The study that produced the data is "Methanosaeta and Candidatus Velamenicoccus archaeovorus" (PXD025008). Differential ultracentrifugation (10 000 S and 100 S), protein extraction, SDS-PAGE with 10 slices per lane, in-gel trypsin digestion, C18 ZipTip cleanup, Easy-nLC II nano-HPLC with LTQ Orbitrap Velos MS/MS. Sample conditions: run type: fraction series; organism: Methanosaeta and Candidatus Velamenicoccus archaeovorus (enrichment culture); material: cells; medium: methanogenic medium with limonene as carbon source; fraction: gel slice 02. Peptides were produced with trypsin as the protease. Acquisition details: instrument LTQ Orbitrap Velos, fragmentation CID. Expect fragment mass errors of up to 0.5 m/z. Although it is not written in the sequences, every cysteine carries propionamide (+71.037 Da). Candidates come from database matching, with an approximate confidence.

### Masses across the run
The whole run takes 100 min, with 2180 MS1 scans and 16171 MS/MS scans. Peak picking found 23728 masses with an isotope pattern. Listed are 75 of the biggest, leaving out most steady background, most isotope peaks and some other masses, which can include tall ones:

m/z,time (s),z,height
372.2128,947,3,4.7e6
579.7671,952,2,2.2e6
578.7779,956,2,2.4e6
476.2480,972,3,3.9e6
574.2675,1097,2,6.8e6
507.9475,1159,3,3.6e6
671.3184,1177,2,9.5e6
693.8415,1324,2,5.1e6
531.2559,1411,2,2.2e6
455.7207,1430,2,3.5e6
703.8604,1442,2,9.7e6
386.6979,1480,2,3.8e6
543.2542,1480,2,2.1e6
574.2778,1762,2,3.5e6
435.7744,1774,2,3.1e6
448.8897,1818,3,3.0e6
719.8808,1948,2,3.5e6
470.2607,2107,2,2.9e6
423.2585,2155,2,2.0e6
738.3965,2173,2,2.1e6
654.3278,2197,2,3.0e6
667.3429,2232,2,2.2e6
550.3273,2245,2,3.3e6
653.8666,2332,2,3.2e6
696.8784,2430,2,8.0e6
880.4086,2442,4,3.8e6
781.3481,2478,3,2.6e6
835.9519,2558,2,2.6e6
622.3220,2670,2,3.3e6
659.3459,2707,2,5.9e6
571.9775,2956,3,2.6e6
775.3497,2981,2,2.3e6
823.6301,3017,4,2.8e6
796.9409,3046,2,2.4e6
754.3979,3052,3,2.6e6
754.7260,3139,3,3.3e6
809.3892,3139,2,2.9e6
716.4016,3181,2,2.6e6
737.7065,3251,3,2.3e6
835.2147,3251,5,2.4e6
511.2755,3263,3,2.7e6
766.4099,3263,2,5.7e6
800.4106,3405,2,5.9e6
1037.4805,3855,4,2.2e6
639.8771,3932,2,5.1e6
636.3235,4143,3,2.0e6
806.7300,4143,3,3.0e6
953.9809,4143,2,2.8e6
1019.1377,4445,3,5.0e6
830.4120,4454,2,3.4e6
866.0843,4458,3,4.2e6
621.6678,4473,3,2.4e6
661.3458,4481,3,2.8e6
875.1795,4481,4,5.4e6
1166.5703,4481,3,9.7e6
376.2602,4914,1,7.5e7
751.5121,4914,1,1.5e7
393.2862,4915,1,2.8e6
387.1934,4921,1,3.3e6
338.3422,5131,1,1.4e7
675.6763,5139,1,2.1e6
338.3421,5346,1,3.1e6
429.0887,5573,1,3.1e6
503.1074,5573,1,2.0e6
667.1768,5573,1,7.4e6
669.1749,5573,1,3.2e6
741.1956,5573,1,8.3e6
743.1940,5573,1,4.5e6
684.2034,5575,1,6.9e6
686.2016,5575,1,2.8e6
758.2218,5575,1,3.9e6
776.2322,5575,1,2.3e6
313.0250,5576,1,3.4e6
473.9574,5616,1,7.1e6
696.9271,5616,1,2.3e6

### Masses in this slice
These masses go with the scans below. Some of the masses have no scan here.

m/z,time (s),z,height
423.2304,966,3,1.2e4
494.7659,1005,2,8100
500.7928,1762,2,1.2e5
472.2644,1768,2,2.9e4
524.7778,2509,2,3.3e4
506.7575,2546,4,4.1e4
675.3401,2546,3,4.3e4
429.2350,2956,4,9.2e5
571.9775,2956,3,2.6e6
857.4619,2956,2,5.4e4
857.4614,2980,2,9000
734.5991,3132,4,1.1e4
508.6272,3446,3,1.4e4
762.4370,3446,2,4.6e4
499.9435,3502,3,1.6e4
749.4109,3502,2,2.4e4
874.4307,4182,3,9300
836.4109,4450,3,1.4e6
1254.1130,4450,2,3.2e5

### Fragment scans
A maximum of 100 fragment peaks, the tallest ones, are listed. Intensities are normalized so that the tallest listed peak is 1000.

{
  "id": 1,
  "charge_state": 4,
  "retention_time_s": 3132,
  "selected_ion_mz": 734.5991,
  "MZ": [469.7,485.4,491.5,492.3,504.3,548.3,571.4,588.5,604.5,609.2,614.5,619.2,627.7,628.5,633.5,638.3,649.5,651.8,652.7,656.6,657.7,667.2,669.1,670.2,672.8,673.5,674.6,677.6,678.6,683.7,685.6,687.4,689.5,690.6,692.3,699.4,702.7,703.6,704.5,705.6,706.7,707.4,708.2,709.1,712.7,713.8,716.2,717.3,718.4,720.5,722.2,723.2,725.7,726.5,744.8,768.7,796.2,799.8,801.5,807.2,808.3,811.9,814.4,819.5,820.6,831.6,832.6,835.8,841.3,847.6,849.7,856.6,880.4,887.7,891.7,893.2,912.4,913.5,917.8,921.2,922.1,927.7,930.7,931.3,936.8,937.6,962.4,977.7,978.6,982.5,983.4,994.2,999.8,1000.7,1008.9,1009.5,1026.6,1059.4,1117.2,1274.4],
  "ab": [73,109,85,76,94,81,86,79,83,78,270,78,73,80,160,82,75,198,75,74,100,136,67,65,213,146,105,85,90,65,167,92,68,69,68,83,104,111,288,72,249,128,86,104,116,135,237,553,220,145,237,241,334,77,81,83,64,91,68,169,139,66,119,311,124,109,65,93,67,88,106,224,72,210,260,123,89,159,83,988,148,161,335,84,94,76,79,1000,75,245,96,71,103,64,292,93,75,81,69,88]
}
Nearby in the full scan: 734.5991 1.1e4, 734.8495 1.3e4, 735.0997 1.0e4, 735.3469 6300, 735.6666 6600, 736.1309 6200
Annotated peaks: 504.3 = y4; 633.5 = y5; 673.5 = b7; 704.5 = y6; 705.6 = y6 iso1; 725.7 = b13++; 807.2 = b14++; 819.5 = y7; 820.6 = y7 iso1; 856.6 = b15++; 921.2 = b16++; 930.7 = b9; 977.7 = b17++; 982.5 = y8; 983.4 = y8 iso1; 1274.4 = b22++
Proposed peptide: LSESAKGEKEEFNYVEIYDAEDIEK
Match probability: 99%

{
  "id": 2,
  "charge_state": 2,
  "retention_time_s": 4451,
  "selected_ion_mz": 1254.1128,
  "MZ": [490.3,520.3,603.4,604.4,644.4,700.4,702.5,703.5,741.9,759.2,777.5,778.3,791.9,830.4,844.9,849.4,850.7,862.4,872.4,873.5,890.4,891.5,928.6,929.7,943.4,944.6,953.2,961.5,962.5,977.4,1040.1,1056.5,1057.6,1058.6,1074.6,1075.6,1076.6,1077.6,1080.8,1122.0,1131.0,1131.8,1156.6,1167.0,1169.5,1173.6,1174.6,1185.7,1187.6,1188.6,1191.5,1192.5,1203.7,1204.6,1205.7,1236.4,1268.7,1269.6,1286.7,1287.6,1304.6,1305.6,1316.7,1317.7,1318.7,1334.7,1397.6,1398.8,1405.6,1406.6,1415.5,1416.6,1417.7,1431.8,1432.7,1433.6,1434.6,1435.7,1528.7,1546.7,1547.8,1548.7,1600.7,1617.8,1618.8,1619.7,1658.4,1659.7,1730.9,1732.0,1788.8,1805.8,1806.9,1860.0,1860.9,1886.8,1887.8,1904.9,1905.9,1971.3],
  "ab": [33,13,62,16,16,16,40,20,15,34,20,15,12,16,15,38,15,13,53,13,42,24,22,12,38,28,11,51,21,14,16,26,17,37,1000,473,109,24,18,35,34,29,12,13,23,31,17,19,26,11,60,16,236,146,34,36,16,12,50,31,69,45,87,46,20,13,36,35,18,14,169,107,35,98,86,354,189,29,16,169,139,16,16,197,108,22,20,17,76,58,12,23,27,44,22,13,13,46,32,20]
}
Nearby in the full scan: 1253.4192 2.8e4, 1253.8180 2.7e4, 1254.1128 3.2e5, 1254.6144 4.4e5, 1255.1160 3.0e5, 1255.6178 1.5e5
Annotated peaks: 490.3 = y4; 603.4 = y5; 604.4 = y5 iso1; 702.5 = y6; 703.5 = y6 iso1; 759.2 = b7-H2O; 849.4 = y7; 872.4 = b8-H2O; 890.4 = b8; 891.5 = b8 iso1; 943.4 = b9-H2O; 961.5 = b9; 962.5 = b9 iso1; 1056.5 = y9-H2O; 1058.6 = b10-H2O; 1074.6 = y9; 1075.6 = y9 iso1; 1131.0 = y20++; 1173.6 = b11-H2O; 1191.5 = b11; 1192.5 = b11 iso1; 1203.7 = y10; 1204.6 = y10 iso1; 1286.7 = b12-H2O; 1304.6 = b12; 1305.6 = b12 iso1; 1316.7 = y11; 1317.7 = y11 iso1; 1415.5 = b13-H2O; 1431.8 = y12; 1432.7 = y12 iso1; 1433.6 = b13; 1434.6 = b13 iso1; 1546.7 = y13; 1547.8 = y13 iso1; 1617.8 = y14; 1618.8 = y14 iso1; 1730.9 = y15; 1732.0 = y15 iso1; 1805.8 = b16; 1806.9 = b16 iso1; 1860.0 = y16; 1860.9 = y16 iso1; 1904.9 = b17; 1905.9 = b17 iso1
Proposed peptide: VFTGDQELADDLEPQFVLDVEK
Match probability: 99%

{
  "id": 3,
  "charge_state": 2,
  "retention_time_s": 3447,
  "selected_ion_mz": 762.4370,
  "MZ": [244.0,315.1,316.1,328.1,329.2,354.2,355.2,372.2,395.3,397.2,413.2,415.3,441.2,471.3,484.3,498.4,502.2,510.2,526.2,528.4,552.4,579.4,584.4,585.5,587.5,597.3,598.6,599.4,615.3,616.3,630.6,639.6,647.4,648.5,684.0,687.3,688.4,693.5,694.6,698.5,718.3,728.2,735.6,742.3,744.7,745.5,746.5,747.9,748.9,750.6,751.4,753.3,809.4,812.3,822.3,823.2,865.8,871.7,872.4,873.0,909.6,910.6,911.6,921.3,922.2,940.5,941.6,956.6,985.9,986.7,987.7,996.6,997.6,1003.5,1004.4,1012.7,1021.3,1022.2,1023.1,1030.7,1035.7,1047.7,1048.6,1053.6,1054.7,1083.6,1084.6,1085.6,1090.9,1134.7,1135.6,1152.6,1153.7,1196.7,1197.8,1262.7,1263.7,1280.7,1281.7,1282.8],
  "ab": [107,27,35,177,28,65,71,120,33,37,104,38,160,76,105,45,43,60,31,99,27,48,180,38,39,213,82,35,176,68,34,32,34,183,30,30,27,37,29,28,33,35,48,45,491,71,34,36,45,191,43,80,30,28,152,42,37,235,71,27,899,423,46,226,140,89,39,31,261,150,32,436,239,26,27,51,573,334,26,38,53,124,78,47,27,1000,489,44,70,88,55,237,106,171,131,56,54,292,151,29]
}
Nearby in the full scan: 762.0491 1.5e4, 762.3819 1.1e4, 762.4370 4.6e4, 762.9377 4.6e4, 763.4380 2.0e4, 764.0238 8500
Annotated peaks: 244.0 = y2; 328.1 = b3; 354.2 = y3-H2O; 355.2 = y3-NH3; 372.2 = y3; 413.2 = a4; 441.2 = b4; 471.3 = y4; 528.4 = b5; 584.4 = y5; 585.5 = y5 iso1; 597.3 = b6-H2O; 615.3 = b6; 616.3 = b6 iso1; 648.5 = y12++; 809.4 = b8-H2O; 909.6 = y8; 910.6 = y8 iso1; 940.5 = b9; 941.6 = b9 iso1; 996.6 = y9; 997.6 = y9 iso1; 1053.6 = b10; 1054.7 = b10 iso1; 1083.6 = y10; 1084.6 = y10 iso1; 1134.7 = b11-H2O; 1135.6 = b11-H2O iso1; 1152.6 = b11; 1153.7 = b11 iso1; 1196.7 = y11; 1197.8 = y11 iso1; 1262.7 = b12-H2O; 1280.7 = b12; 1281.7 = b12 iso1
Proposed peptide: LDVISSPDILVQPK
Match probability: 99%

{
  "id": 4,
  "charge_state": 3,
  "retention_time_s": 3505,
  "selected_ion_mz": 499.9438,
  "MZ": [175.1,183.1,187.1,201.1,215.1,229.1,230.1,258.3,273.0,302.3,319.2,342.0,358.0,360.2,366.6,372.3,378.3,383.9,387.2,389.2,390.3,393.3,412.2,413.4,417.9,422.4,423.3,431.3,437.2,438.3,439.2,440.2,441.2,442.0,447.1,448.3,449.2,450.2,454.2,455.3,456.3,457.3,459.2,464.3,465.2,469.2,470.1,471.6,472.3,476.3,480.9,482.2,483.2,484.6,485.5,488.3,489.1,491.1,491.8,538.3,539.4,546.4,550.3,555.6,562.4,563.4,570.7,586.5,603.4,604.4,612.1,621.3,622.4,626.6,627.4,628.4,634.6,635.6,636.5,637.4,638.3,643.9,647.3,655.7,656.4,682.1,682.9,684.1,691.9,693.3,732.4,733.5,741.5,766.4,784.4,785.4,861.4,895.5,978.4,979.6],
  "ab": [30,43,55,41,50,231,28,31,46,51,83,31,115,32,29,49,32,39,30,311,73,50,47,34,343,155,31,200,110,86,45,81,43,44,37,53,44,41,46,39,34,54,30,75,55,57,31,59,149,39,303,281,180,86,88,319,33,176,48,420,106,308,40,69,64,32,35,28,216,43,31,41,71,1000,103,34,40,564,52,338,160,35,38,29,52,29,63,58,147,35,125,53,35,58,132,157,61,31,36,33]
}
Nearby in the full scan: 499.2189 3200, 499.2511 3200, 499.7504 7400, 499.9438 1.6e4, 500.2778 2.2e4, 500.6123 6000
Annotated peaks: 201.1 = a2; 229.1 = b2; 319.2 = b6++; 389.2 = y3; 390.3 = y3 iso1; 422.4 = y7-H2O++; 431.3 = y7++; 480.9 = y8++; 538.3 = b5; 539.4 = b5 iso1; 546.4 = b10-H2O++; 603.4 = y5; 604.4 = y5 iso1; 635.6 = y11++; 637.4 = b6; 638.3 = b6 iso1; 732.4 = y6; 733.5 = y6 iso1; 766.4 = b7; 861.4 = y7; 895.5 = b8
Proposed peptide: IDPLVVEETLNQK
Match probability: 99%

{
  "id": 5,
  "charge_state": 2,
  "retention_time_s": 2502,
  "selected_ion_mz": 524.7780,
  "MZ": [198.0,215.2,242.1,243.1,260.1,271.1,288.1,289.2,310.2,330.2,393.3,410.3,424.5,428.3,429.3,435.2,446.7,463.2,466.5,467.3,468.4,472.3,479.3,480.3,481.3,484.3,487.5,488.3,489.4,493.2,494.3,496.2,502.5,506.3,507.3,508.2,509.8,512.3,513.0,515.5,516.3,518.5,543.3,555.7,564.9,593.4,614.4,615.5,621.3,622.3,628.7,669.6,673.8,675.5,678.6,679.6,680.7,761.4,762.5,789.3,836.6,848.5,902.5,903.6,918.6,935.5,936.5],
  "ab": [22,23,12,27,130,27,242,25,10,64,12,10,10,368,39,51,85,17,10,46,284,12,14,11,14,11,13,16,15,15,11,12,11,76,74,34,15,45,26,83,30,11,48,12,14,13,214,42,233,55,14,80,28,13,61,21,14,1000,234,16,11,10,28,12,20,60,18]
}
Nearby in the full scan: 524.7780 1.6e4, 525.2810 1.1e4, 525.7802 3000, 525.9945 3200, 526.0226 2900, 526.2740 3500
Annotated peaks: 260.1 = a2 or y2; 288.1 = b2; 428.3 = y4; 429.3 = y4 iso1; 435.2 = b3; 468.4 = y8++; 506.3 = b4; 515.5 = precursor-H2O++; 543.3 = y5; 614.4 = y6; 615.5 = y6 iso1; 621.3 = b5; 622.3 = b5 iso1; 761.4 = y7; 762.5 = y7 iso1; 902.5 = b8; 903.6 = b8 iso1; 935.5 = y8; 936.5 = y8 iso1
Proposed peptide: ICFADPALK
Match probability: 99%

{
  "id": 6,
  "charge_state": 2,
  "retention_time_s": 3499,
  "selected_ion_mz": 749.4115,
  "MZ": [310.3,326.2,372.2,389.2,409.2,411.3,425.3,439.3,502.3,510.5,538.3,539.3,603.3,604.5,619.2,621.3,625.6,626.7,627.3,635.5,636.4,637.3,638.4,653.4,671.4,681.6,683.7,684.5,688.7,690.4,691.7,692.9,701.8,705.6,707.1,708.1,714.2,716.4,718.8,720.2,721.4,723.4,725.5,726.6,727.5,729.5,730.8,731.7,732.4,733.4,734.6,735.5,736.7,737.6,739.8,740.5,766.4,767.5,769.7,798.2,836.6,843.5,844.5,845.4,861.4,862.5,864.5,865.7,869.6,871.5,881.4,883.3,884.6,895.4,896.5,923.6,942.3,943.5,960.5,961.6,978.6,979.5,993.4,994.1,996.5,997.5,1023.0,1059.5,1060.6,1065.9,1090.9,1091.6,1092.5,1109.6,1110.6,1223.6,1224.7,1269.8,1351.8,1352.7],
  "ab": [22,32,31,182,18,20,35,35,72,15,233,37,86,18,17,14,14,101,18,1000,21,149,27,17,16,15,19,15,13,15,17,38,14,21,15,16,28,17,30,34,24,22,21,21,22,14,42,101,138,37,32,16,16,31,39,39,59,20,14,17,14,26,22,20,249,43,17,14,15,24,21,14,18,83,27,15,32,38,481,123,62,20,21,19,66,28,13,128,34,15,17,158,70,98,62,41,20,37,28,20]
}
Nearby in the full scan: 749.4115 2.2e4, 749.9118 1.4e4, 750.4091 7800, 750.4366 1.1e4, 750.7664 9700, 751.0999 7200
The same neutral mass as scan 4, in a different charge state and at about the same time. The peaks in common include that scan's b6, b7, b8, y3, y5, y6, y7 and y11++.
Annotated peaks: 326.2 = b3; 372.2 = y3-NH3; 389.2 = y3; 411.3 = a4; 439.3 = b4; 502.3 = y4; 538.3 = b5; 539.3 = b5 iso1; 603.3 = y5; 604.5 = y5 iso1; 635.5 = y11++; 637.3 = b6; 638.4 = b6 iso1; 692.9 = y12++; 732.4 = y6; 733.4 = y6 iso1; 766.4 = b7; 767.5 = b7 iso1; 861.4 = y7; 862.5 = y7 iso1; 895.4 = b8; 896.5 = b8 iso1; 943.5 = y8-NH3; 960.5 = y8; 961.6 = y8 iso1; 978.6 = b9-H2O; 979.5 = b9-H2O iso1; 996.5 = b9; 997.5 = b9 iso1; 1059.5 = y9; 1060.6 = y9 iso1; 1091.6 = b10-H2O; 1092.5 = b10-H2O iso1; 1109.6 = b10; 1110.6 = b10 iso1; 1223.6 = b11; 1224.7 = b11 iso1; 1269.8 = y11; 1351.8 = b12; 1352.7 = b12 iso1
Proposed peptide: IDPLVVEETLNQK
Match probability: 99%

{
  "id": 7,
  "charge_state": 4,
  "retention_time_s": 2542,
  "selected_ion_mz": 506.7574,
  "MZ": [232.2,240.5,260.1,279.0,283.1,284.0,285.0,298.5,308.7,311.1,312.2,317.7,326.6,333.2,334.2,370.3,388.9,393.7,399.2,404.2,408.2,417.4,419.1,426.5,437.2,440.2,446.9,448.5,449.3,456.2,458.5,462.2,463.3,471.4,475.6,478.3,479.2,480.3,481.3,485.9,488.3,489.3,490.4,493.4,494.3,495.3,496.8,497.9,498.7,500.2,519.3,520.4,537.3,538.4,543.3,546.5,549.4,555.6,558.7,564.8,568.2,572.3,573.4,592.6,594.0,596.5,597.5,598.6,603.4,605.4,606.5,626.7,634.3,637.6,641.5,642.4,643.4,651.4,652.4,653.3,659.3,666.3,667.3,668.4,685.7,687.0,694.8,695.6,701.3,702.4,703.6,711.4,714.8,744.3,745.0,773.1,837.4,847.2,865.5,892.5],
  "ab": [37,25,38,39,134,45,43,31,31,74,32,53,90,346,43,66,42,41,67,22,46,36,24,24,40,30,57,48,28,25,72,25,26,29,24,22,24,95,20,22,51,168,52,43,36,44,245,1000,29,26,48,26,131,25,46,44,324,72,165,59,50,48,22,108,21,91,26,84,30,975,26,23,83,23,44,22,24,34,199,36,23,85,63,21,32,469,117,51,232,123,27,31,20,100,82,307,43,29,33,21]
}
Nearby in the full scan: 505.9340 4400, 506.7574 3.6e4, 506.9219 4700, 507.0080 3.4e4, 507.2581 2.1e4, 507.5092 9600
Annotated peaks: 232.2 = y2; 333.2 = y3; 370.3 = b4; 480.3 = y4; 481.3 = y4 iso1; 489.3 = b10-H2O++; 496.8 = b14+++; 537.3 = y5; 538.4 = y5 iso1; 596.5 = b12-H2O++ or b6; 598.6 = b17+++; 605.4 = b12++; 634.3 = y6-H2O; 652.4 = y6; 653.3 = y6 iso1; 687.0 = b13++; 711.4 = b7; 744.3 = b14++; 773.1 = b15++
Proposed peptide: KAGLPEDGKVDVYDGFTGR
Match probability: 99%

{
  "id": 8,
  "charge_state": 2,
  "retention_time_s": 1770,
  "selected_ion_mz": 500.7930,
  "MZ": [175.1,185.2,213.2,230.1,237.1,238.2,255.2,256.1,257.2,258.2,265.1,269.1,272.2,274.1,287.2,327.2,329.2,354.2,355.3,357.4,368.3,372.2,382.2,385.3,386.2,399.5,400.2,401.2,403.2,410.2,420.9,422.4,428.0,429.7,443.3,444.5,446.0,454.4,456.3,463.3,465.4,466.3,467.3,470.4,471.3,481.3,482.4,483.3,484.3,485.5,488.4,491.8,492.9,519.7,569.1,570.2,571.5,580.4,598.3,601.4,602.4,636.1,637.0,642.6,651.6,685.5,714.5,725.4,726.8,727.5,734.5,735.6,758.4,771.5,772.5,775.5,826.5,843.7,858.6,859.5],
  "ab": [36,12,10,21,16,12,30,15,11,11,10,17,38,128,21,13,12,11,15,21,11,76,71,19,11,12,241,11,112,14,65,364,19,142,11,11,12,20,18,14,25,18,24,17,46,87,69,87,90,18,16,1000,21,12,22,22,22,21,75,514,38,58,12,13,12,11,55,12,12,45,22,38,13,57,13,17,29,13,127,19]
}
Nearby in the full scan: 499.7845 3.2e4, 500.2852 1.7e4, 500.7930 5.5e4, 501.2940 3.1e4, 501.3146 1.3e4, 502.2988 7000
Annotated peaks: 175.1 = y1; 230.1 = b3; 274.1 = y2; 287.2 = b4; 382.2 = b5-H2O; 400.2 = b5; 401.2 = b5 iso1; 403.2 = y3; 429.7 = y8++; 465.4 = y9++; 471.3 = a6; 481.3 = b6-H2O; 484.3 = y4-H2O; 485.5 = y4-H2O iso1; 491.8 = precursor-H2O++; 580.4 = b7-H2O; 598.3 = b7; 601.4 = y5; 602.4 = y5 iso1; 714.5 = y6; 727.5 = b8; 771.5 = y7; 772.5 = y7 iso1; 826.5 = b9; 858.6 = y8; 859.5 = y8 iso1
Proposed peptide: AASGIVVEVR
Match probability: 99%

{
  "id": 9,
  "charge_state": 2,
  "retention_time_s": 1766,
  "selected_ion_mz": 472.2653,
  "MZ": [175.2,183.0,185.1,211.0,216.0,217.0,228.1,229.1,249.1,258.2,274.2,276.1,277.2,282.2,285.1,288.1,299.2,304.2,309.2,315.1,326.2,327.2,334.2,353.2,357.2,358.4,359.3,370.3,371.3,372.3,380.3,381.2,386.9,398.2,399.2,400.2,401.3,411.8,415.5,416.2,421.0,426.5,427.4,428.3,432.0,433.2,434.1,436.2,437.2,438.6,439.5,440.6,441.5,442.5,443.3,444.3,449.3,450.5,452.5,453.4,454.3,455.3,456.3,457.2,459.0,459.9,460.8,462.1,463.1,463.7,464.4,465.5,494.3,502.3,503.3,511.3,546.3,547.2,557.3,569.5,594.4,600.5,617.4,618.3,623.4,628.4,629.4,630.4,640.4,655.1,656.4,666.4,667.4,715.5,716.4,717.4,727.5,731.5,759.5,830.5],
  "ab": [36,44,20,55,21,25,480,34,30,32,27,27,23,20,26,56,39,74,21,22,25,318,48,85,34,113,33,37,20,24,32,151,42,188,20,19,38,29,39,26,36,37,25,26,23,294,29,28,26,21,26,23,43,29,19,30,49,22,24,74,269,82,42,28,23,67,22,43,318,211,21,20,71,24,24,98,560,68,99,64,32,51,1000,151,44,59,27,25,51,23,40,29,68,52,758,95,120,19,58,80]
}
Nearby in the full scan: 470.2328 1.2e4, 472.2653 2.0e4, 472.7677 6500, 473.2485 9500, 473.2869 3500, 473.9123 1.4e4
Annotated peaks: 175.2 = y1; 211.0 = b2-NH3; 228.1 = b2; 299.2 = a3; 304.2 = y2; 327.2 = b3; 381.2 = b4-NH3; 398.2 = b4; 399.2 = b4 iso1; 433.2 = y3; 434.1 = y3 iso1; 463.1 = precursor-H2O++; 494.3 = b5-NH3; 511.3 = b5; 546.3 = y4; 547.2 = y4 iso1; 617.4 = y5; 618.3 = y5 iso1; 623.4 = b6-NH3; 640.4 = b6; 716.4 = y6; 717.4 = y6 iso1; 830.5 = y7
Proposed peptide: LNVALEER
Match probability: 99%

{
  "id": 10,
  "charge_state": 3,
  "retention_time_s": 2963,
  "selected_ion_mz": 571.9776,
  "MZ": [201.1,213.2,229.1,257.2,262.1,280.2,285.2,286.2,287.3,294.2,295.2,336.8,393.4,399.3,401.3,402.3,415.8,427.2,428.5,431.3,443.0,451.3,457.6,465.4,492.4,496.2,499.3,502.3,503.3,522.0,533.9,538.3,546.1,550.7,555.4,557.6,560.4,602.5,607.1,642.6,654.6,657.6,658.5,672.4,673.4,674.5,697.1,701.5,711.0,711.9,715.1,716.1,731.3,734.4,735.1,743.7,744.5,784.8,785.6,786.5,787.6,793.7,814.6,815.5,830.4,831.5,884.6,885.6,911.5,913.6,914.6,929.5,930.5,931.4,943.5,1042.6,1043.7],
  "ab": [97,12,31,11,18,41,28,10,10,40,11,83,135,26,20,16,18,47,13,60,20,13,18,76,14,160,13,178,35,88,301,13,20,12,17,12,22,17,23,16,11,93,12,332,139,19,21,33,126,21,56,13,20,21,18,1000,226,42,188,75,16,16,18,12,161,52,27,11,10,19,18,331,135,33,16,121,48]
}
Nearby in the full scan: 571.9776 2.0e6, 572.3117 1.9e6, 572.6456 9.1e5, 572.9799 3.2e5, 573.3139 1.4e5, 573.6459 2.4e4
Annotated peaks: 201.1 = a2 or b4++; 229.1 = b2; 294.2 = y2; 336.8 = y6++; 393.4 = y7++; 431.3 = y3; 465.4 = b9++; 496.2 = y14+++; 502.3 = y4; 503.3 = y4 iso1; 522.0 = b10++; 533.9 = y15+++; 607.1 = b12++; 657.6 = y12++; 672.4 = y6; 673.4 = y6 iso1; 711.0 = b14++; 715.1 = y13++; 743.7 = y14++; 785.6 = y7; 786.5 = y7 iso1; 830.4 = b8; 831.5 = b8 iso1; 884.6 = y8; 885.6 = y8 iso1; 929.5 = b9; 930.5 = b9 iso1; 1042.6 = b10; 1043.7 = b10 iso1
Proposed peptide: DIGDSKDVVIVAAHFK
Match probability: 99%

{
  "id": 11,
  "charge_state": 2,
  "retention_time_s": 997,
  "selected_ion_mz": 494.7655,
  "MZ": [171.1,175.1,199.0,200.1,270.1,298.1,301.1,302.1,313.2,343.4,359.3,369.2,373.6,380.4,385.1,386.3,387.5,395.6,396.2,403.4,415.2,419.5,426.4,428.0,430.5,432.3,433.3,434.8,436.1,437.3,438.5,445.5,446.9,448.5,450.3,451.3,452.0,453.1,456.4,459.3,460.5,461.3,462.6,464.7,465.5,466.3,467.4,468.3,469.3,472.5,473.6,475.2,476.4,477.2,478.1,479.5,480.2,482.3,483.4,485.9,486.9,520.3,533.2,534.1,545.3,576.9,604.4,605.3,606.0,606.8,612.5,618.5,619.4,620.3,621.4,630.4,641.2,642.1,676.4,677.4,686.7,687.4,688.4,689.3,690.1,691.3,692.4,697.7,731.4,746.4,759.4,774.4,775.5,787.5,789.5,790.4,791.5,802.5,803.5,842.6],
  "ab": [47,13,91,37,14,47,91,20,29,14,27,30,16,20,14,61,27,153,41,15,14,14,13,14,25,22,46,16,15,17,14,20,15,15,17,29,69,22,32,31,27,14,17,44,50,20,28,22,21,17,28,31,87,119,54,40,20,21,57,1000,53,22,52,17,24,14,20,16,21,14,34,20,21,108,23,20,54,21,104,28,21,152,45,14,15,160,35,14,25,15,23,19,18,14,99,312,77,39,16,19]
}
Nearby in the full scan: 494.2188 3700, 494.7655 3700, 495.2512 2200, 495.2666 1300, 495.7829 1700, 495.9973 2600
Annotated peaks: 171.1 = a2; 199.0 = b2; 298.1 = b3; 359.3 = y3; 369.2 = b4; 395.6 = y7++; 456.4 = b5; 485.9 = precursor-H2O++; 533.2 = y4; 534.1 = y4 iso1; 620.3 = y5; 621.4 = y5 iso1; 691.3 = y6; 692.4 = y6 iso1; 790.4 = y7; 791.5 = y7 iso1
Proposed peptide: VVVASCSPR
Match probability: 99%

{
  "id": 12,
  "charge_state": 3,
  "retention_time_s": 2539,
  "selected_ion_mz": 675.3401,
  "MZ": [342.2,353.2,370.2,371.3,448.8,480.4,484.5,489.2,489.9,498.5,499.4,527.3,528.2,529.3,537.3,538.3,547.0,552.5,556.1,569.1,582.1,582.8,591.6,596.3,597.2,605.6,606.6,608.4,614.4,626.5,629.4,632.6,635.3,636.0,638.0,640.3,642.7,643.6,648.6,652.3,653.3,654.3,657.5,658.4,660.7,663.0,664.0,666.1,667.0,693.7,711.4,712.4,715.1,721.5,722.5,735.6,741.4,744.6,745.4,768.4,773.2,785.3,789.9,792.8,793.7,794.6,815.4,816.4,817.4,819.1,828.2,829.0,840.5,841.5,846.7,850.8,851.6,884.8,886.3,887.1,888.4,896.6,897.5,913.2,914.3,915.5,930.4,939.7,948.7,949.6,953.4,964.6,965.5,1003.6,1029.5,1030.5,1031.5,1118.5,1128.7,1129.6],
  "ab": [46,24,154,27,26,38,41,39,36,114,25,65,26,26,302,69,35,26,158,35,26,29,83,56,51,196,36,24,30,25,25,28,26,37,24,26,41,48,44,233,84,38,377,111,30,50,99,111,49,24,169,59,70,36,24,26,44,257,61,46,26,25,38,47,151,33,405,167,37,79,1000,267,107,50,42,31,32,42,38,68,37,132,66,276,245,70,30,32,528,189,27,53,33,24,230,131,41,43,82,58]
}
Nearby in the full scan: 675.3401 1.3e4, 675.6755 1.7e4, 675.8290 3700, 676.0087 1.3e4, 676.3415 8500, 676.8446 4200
The same neutral mass as scan 7, at another charge and at about the same time. Shared peaks include scan 7's b4, b7, b12++, b14++, y4, y5 and y6.
Annotated peaks: 370.2 = b4; 371.3 = b4 iso1; 480.4 = y4; 498.5 = b10++; 537.3 = y5; 538.3 = y5 iso1; 556.1 = b11++ or y10-H2O++; 605.6 = b12++; 652.3 = y6; 653.3 = y6 iso1; 657.5 = y12++; 711.4 = b7; 712.4 = b7 iso1; 744.6 = b14++; 768.4 = b8; 815.4 = y7; 816.4 = y7 iso1; 828.2 = y15++; 896.6 = b9; 897.5 = b9 iso1; 913.2 = y17++; 948.7 = y18++; 1029.5 = y9; 1030.5 = y9 iso1; 1128.7 = y10; 1129.6 = y10 iso1
Proposed peptide: KAGLPEDGKVDVYDGFTGR
Match probability: 99%

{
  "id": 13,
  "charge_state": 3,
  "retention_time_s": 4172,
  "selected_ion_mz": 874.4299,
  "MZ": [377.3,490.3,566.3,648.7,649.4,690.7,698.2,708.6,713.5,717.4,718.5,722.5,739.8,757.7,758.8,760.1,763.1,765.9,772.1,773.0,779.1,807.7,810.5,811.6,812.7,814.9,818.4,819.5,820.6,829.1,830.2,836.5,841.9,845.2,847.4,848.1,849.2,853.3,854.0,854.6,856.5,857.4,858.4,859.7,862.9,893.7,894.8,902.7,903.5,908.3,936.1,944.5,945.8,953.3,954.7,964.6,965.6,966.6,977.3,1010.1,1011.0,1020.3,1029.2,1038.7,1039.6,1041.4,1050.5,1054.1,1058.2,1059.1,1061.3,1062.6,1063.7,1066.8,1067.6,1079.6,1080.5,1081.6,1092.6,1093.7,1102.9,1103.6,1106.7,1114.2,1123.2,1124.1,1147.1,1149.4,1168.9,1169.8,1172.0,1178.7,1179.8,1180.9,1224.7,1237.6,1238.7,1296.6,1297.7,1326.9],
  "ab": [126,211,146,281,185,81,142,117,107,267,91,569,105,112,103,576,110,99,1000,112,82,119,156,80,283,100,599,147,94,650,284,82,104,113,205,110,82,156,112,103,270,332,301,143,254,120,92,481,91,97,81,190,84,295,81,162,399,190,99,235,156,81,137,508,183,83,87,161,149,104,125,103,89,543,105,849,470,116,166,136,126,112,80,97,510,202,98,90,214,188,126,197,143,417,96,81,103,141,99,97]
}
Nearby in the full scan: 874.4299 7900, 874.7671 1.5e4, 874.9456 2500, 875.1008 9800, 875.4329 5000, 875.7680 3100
Annotated peaks: 377.3 = y3; 490.3 = y4; 566.3 = b4; 648.7 = b11++; 717.4 = y6; 718.5 = y6 iso1; 722.5 = b12++; 772.1 = b13++; 818.4 = y7; 819.5 = y7 iso1; 829.1 = b14++; 902.7 = b15++; 953.3 = b16++; 964.6 = b8; 965.6 = y8; 966.6 = y8 iso1; 1010.1 = b17++; 1066.8 = b18++; 1079.6 = y9; 1080.5 = y9 iso1; 1092.6 = b9; 1093.7 = b9 iso1; 1106.7 = y19++; 1123.2 = b19++; 1178.7 = y10; 1179.8 = y10 iso1; 1180.9 = b20++; 1296.6 = b11; 1297.7 = b11 iso1
Proposed peptide: VYFRPETAQGM[+15.9949]FVNFTNILDSR
Match probability: 99%

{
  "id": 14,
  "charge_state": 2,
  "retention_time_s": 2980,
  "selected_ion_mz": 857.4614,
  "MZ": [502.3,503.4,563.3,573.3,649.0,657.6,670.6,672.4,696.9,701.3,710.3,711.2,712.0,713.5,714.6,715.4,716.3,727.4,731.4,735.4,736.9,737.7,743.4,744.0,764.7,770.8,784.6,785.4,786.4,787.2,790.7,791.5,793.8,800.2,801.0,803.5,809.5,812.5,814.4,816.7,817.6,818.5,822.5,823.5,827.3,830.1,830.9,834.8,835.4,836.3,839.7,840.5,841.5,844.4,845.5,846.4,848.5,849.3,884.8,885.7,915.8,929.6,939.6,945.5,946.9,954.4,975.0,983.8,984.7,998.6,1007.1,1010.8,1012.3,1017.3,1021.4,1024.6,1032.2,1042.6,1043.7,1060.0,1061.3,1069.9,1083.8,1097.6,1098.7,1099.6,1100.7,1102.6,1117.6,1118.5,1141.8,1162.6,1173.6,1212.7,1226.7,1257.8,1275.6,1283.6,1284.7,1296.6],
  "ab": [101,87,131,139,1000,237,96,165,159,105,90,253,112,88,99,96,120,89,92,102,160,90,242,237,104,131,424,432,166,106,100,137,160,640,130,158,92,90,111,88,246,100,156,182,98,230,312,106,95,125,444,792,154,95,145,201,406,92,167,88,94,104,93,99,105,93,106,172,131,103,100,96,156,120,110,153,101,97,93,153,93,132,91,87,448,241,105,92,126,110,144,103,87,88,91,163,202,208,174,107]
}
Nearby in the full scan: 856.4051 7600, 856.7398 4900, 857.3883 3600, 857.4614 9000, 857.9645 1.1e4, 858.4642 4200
Same neutral mass as scan 10, in a different charge state and at about the same time. The peaks in common include that scan's b10, y4, y6 and y7.
Annotated peaks: 502.3 = y4; 573.3 = y5; 672.4 = y6; 731.4 = b7; 784.6 = b15++; 785.4 = y7; 786.4 = y7 iso1; 800.2 = y15++; 848.5 = precursor-H2O++; 983.8 = y9; 984.7 = y9 iso1; 1042.6 = b10; 1098.7 = y10; 1099.6 = y10 iso1; 1212.7 = b12; 1226.7 = y11; 1283.6 = b13; 1284.7 = b13 iso1
Proposed peptide: DIGDSKDVVIVAAHFK
Match probability: 99%

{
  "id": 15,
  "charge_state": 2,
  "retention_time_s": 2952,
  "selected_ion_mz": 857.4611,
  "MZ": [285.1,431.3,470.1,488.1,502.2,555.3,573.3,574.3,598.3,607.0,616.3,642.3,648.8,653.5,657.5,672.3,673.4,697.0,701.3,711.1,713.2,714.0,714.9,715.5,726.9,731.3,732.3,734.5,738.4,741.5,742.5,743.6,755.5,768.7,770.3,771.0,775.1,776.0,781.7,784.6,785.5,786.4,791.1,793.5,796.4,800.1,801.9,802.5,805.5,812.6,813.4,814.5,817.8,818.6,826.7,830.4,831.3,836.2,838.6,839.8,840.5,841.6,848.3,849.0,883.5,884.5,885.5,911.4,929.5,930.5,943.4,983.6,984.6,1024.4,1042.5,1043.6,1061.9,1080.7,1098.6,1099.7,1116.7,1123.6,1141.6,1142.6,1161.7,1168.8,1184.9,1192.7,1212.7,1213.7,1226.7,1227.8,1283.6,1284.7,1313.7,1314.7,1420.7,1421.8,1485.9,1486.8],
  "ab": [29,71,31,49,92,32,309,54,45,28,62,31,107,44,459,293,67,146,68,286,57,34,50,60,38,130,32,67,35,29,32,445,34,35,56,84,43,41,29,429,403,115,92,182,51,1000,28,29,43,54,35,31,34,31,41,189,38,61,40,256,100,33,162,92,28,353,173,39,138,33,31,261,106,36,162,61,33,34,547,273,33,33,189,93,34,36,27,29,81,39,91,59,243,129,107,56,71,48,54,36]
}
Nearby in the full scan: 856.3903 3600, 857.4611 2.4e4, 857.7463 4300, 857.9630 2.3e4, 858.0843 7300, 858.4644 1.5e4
Same precursor as scan 14 and at about the same time. Shared peaks include scan 14's y4, y5, y6, y7, y9, y10, y11 and y15++.
Annotated peaks: 431.3 = y3; 470.1 = b5-H2O; 488.1 = b5; 502.2 = y4; 555.3 = y5-H2O; 573.3 = y5; 574.3 = y5 iso1; 598.3 = b6-H2O; 616.3 = b6; 657.5 = y12++; 672.3 = y6; 673.4 = y6 iso1; 711.1 = b14++; 713.2 = b7-H2O; 714.9 = y13++; 731.3 = b7; 732.3 = b7 iso1; 743.6 = y14++; 784.6 = b15++; 785.5 = y7; 786.4 = y7 iso1; 791.1 = y15-H2O++; 800.1 = y15++; 830.4 = b8; 831.3 = b8 iso1; 848.3 = precursor-H2O++; 884.5 = y8; 885.5 = y8 iso1; 911.4 = b9-H2O; 929.5 = b9; 930.5 = b9 iso1; 983.6 = y9; 984.6 = y9 iso1; 1024.4 = b10-H2O; 1042.5 = b10; 1043.6 = b10 iso1; 1098.6 = y10; 1099.7 = y10 iso1; 1123.6 = b11-H2O; 1141.6 = b11; 1142.6 = b11 iso1; 1212.7 = b12; 1213.7 = b12 iso1; 1226.7 = y11; 1227.8 = y11 iso1; 1283.6 = b13; 1284.7 = b13 iso1; 1313.7 = y12; 1314.7 = y12 iso1; 1420.7 = b14; 1421.8 = b14 iso1; 1485.9 = y14; 1486.8 = y14 iso1
Proposed peptide: DIGDSKDVVIVAAHFK
Match probability: 99%

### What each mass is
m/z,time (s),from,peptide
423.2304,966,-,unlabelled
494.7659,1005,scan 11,VVVASCSPR
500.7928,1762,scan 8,AASGIVVEVR
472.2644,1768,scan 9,LNVALEER
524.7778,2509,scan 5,ICFADPALK
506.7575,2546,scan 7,KAGLPEDGKVDVYDGFTGR
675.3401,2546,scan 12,KAGLPEDGKVDVYDGFTGR
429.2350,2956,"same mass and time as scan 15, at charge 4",DIGDSKDVVIVAAHFK
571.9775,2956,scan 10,DIGDSKDVVIVAAHFK
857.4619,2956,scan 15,DIGDSKDVVIVAAHFK
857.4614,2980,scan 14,DIGDSKDVVIVAAHFK
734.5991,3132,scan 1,LSESAKGEKEEFNYVEIYDAEDIEK
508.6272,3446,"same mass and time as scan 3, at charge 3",LDVISSPDILVQPK
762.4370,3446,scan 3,LDVISSPDILVQPK
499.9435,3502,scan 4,IDPLVVEETLNQK
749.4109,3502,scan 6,IDPLVVEETLNQK
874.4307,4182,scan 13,VYFRPETAQGM[+15.9949]FVNFTNILDSR
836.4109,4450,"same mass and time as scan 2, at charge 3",VFTGDQELADDLEPQFVLDVEK
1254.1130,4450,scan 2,VFTGDQELADDLEPQFVLDVEK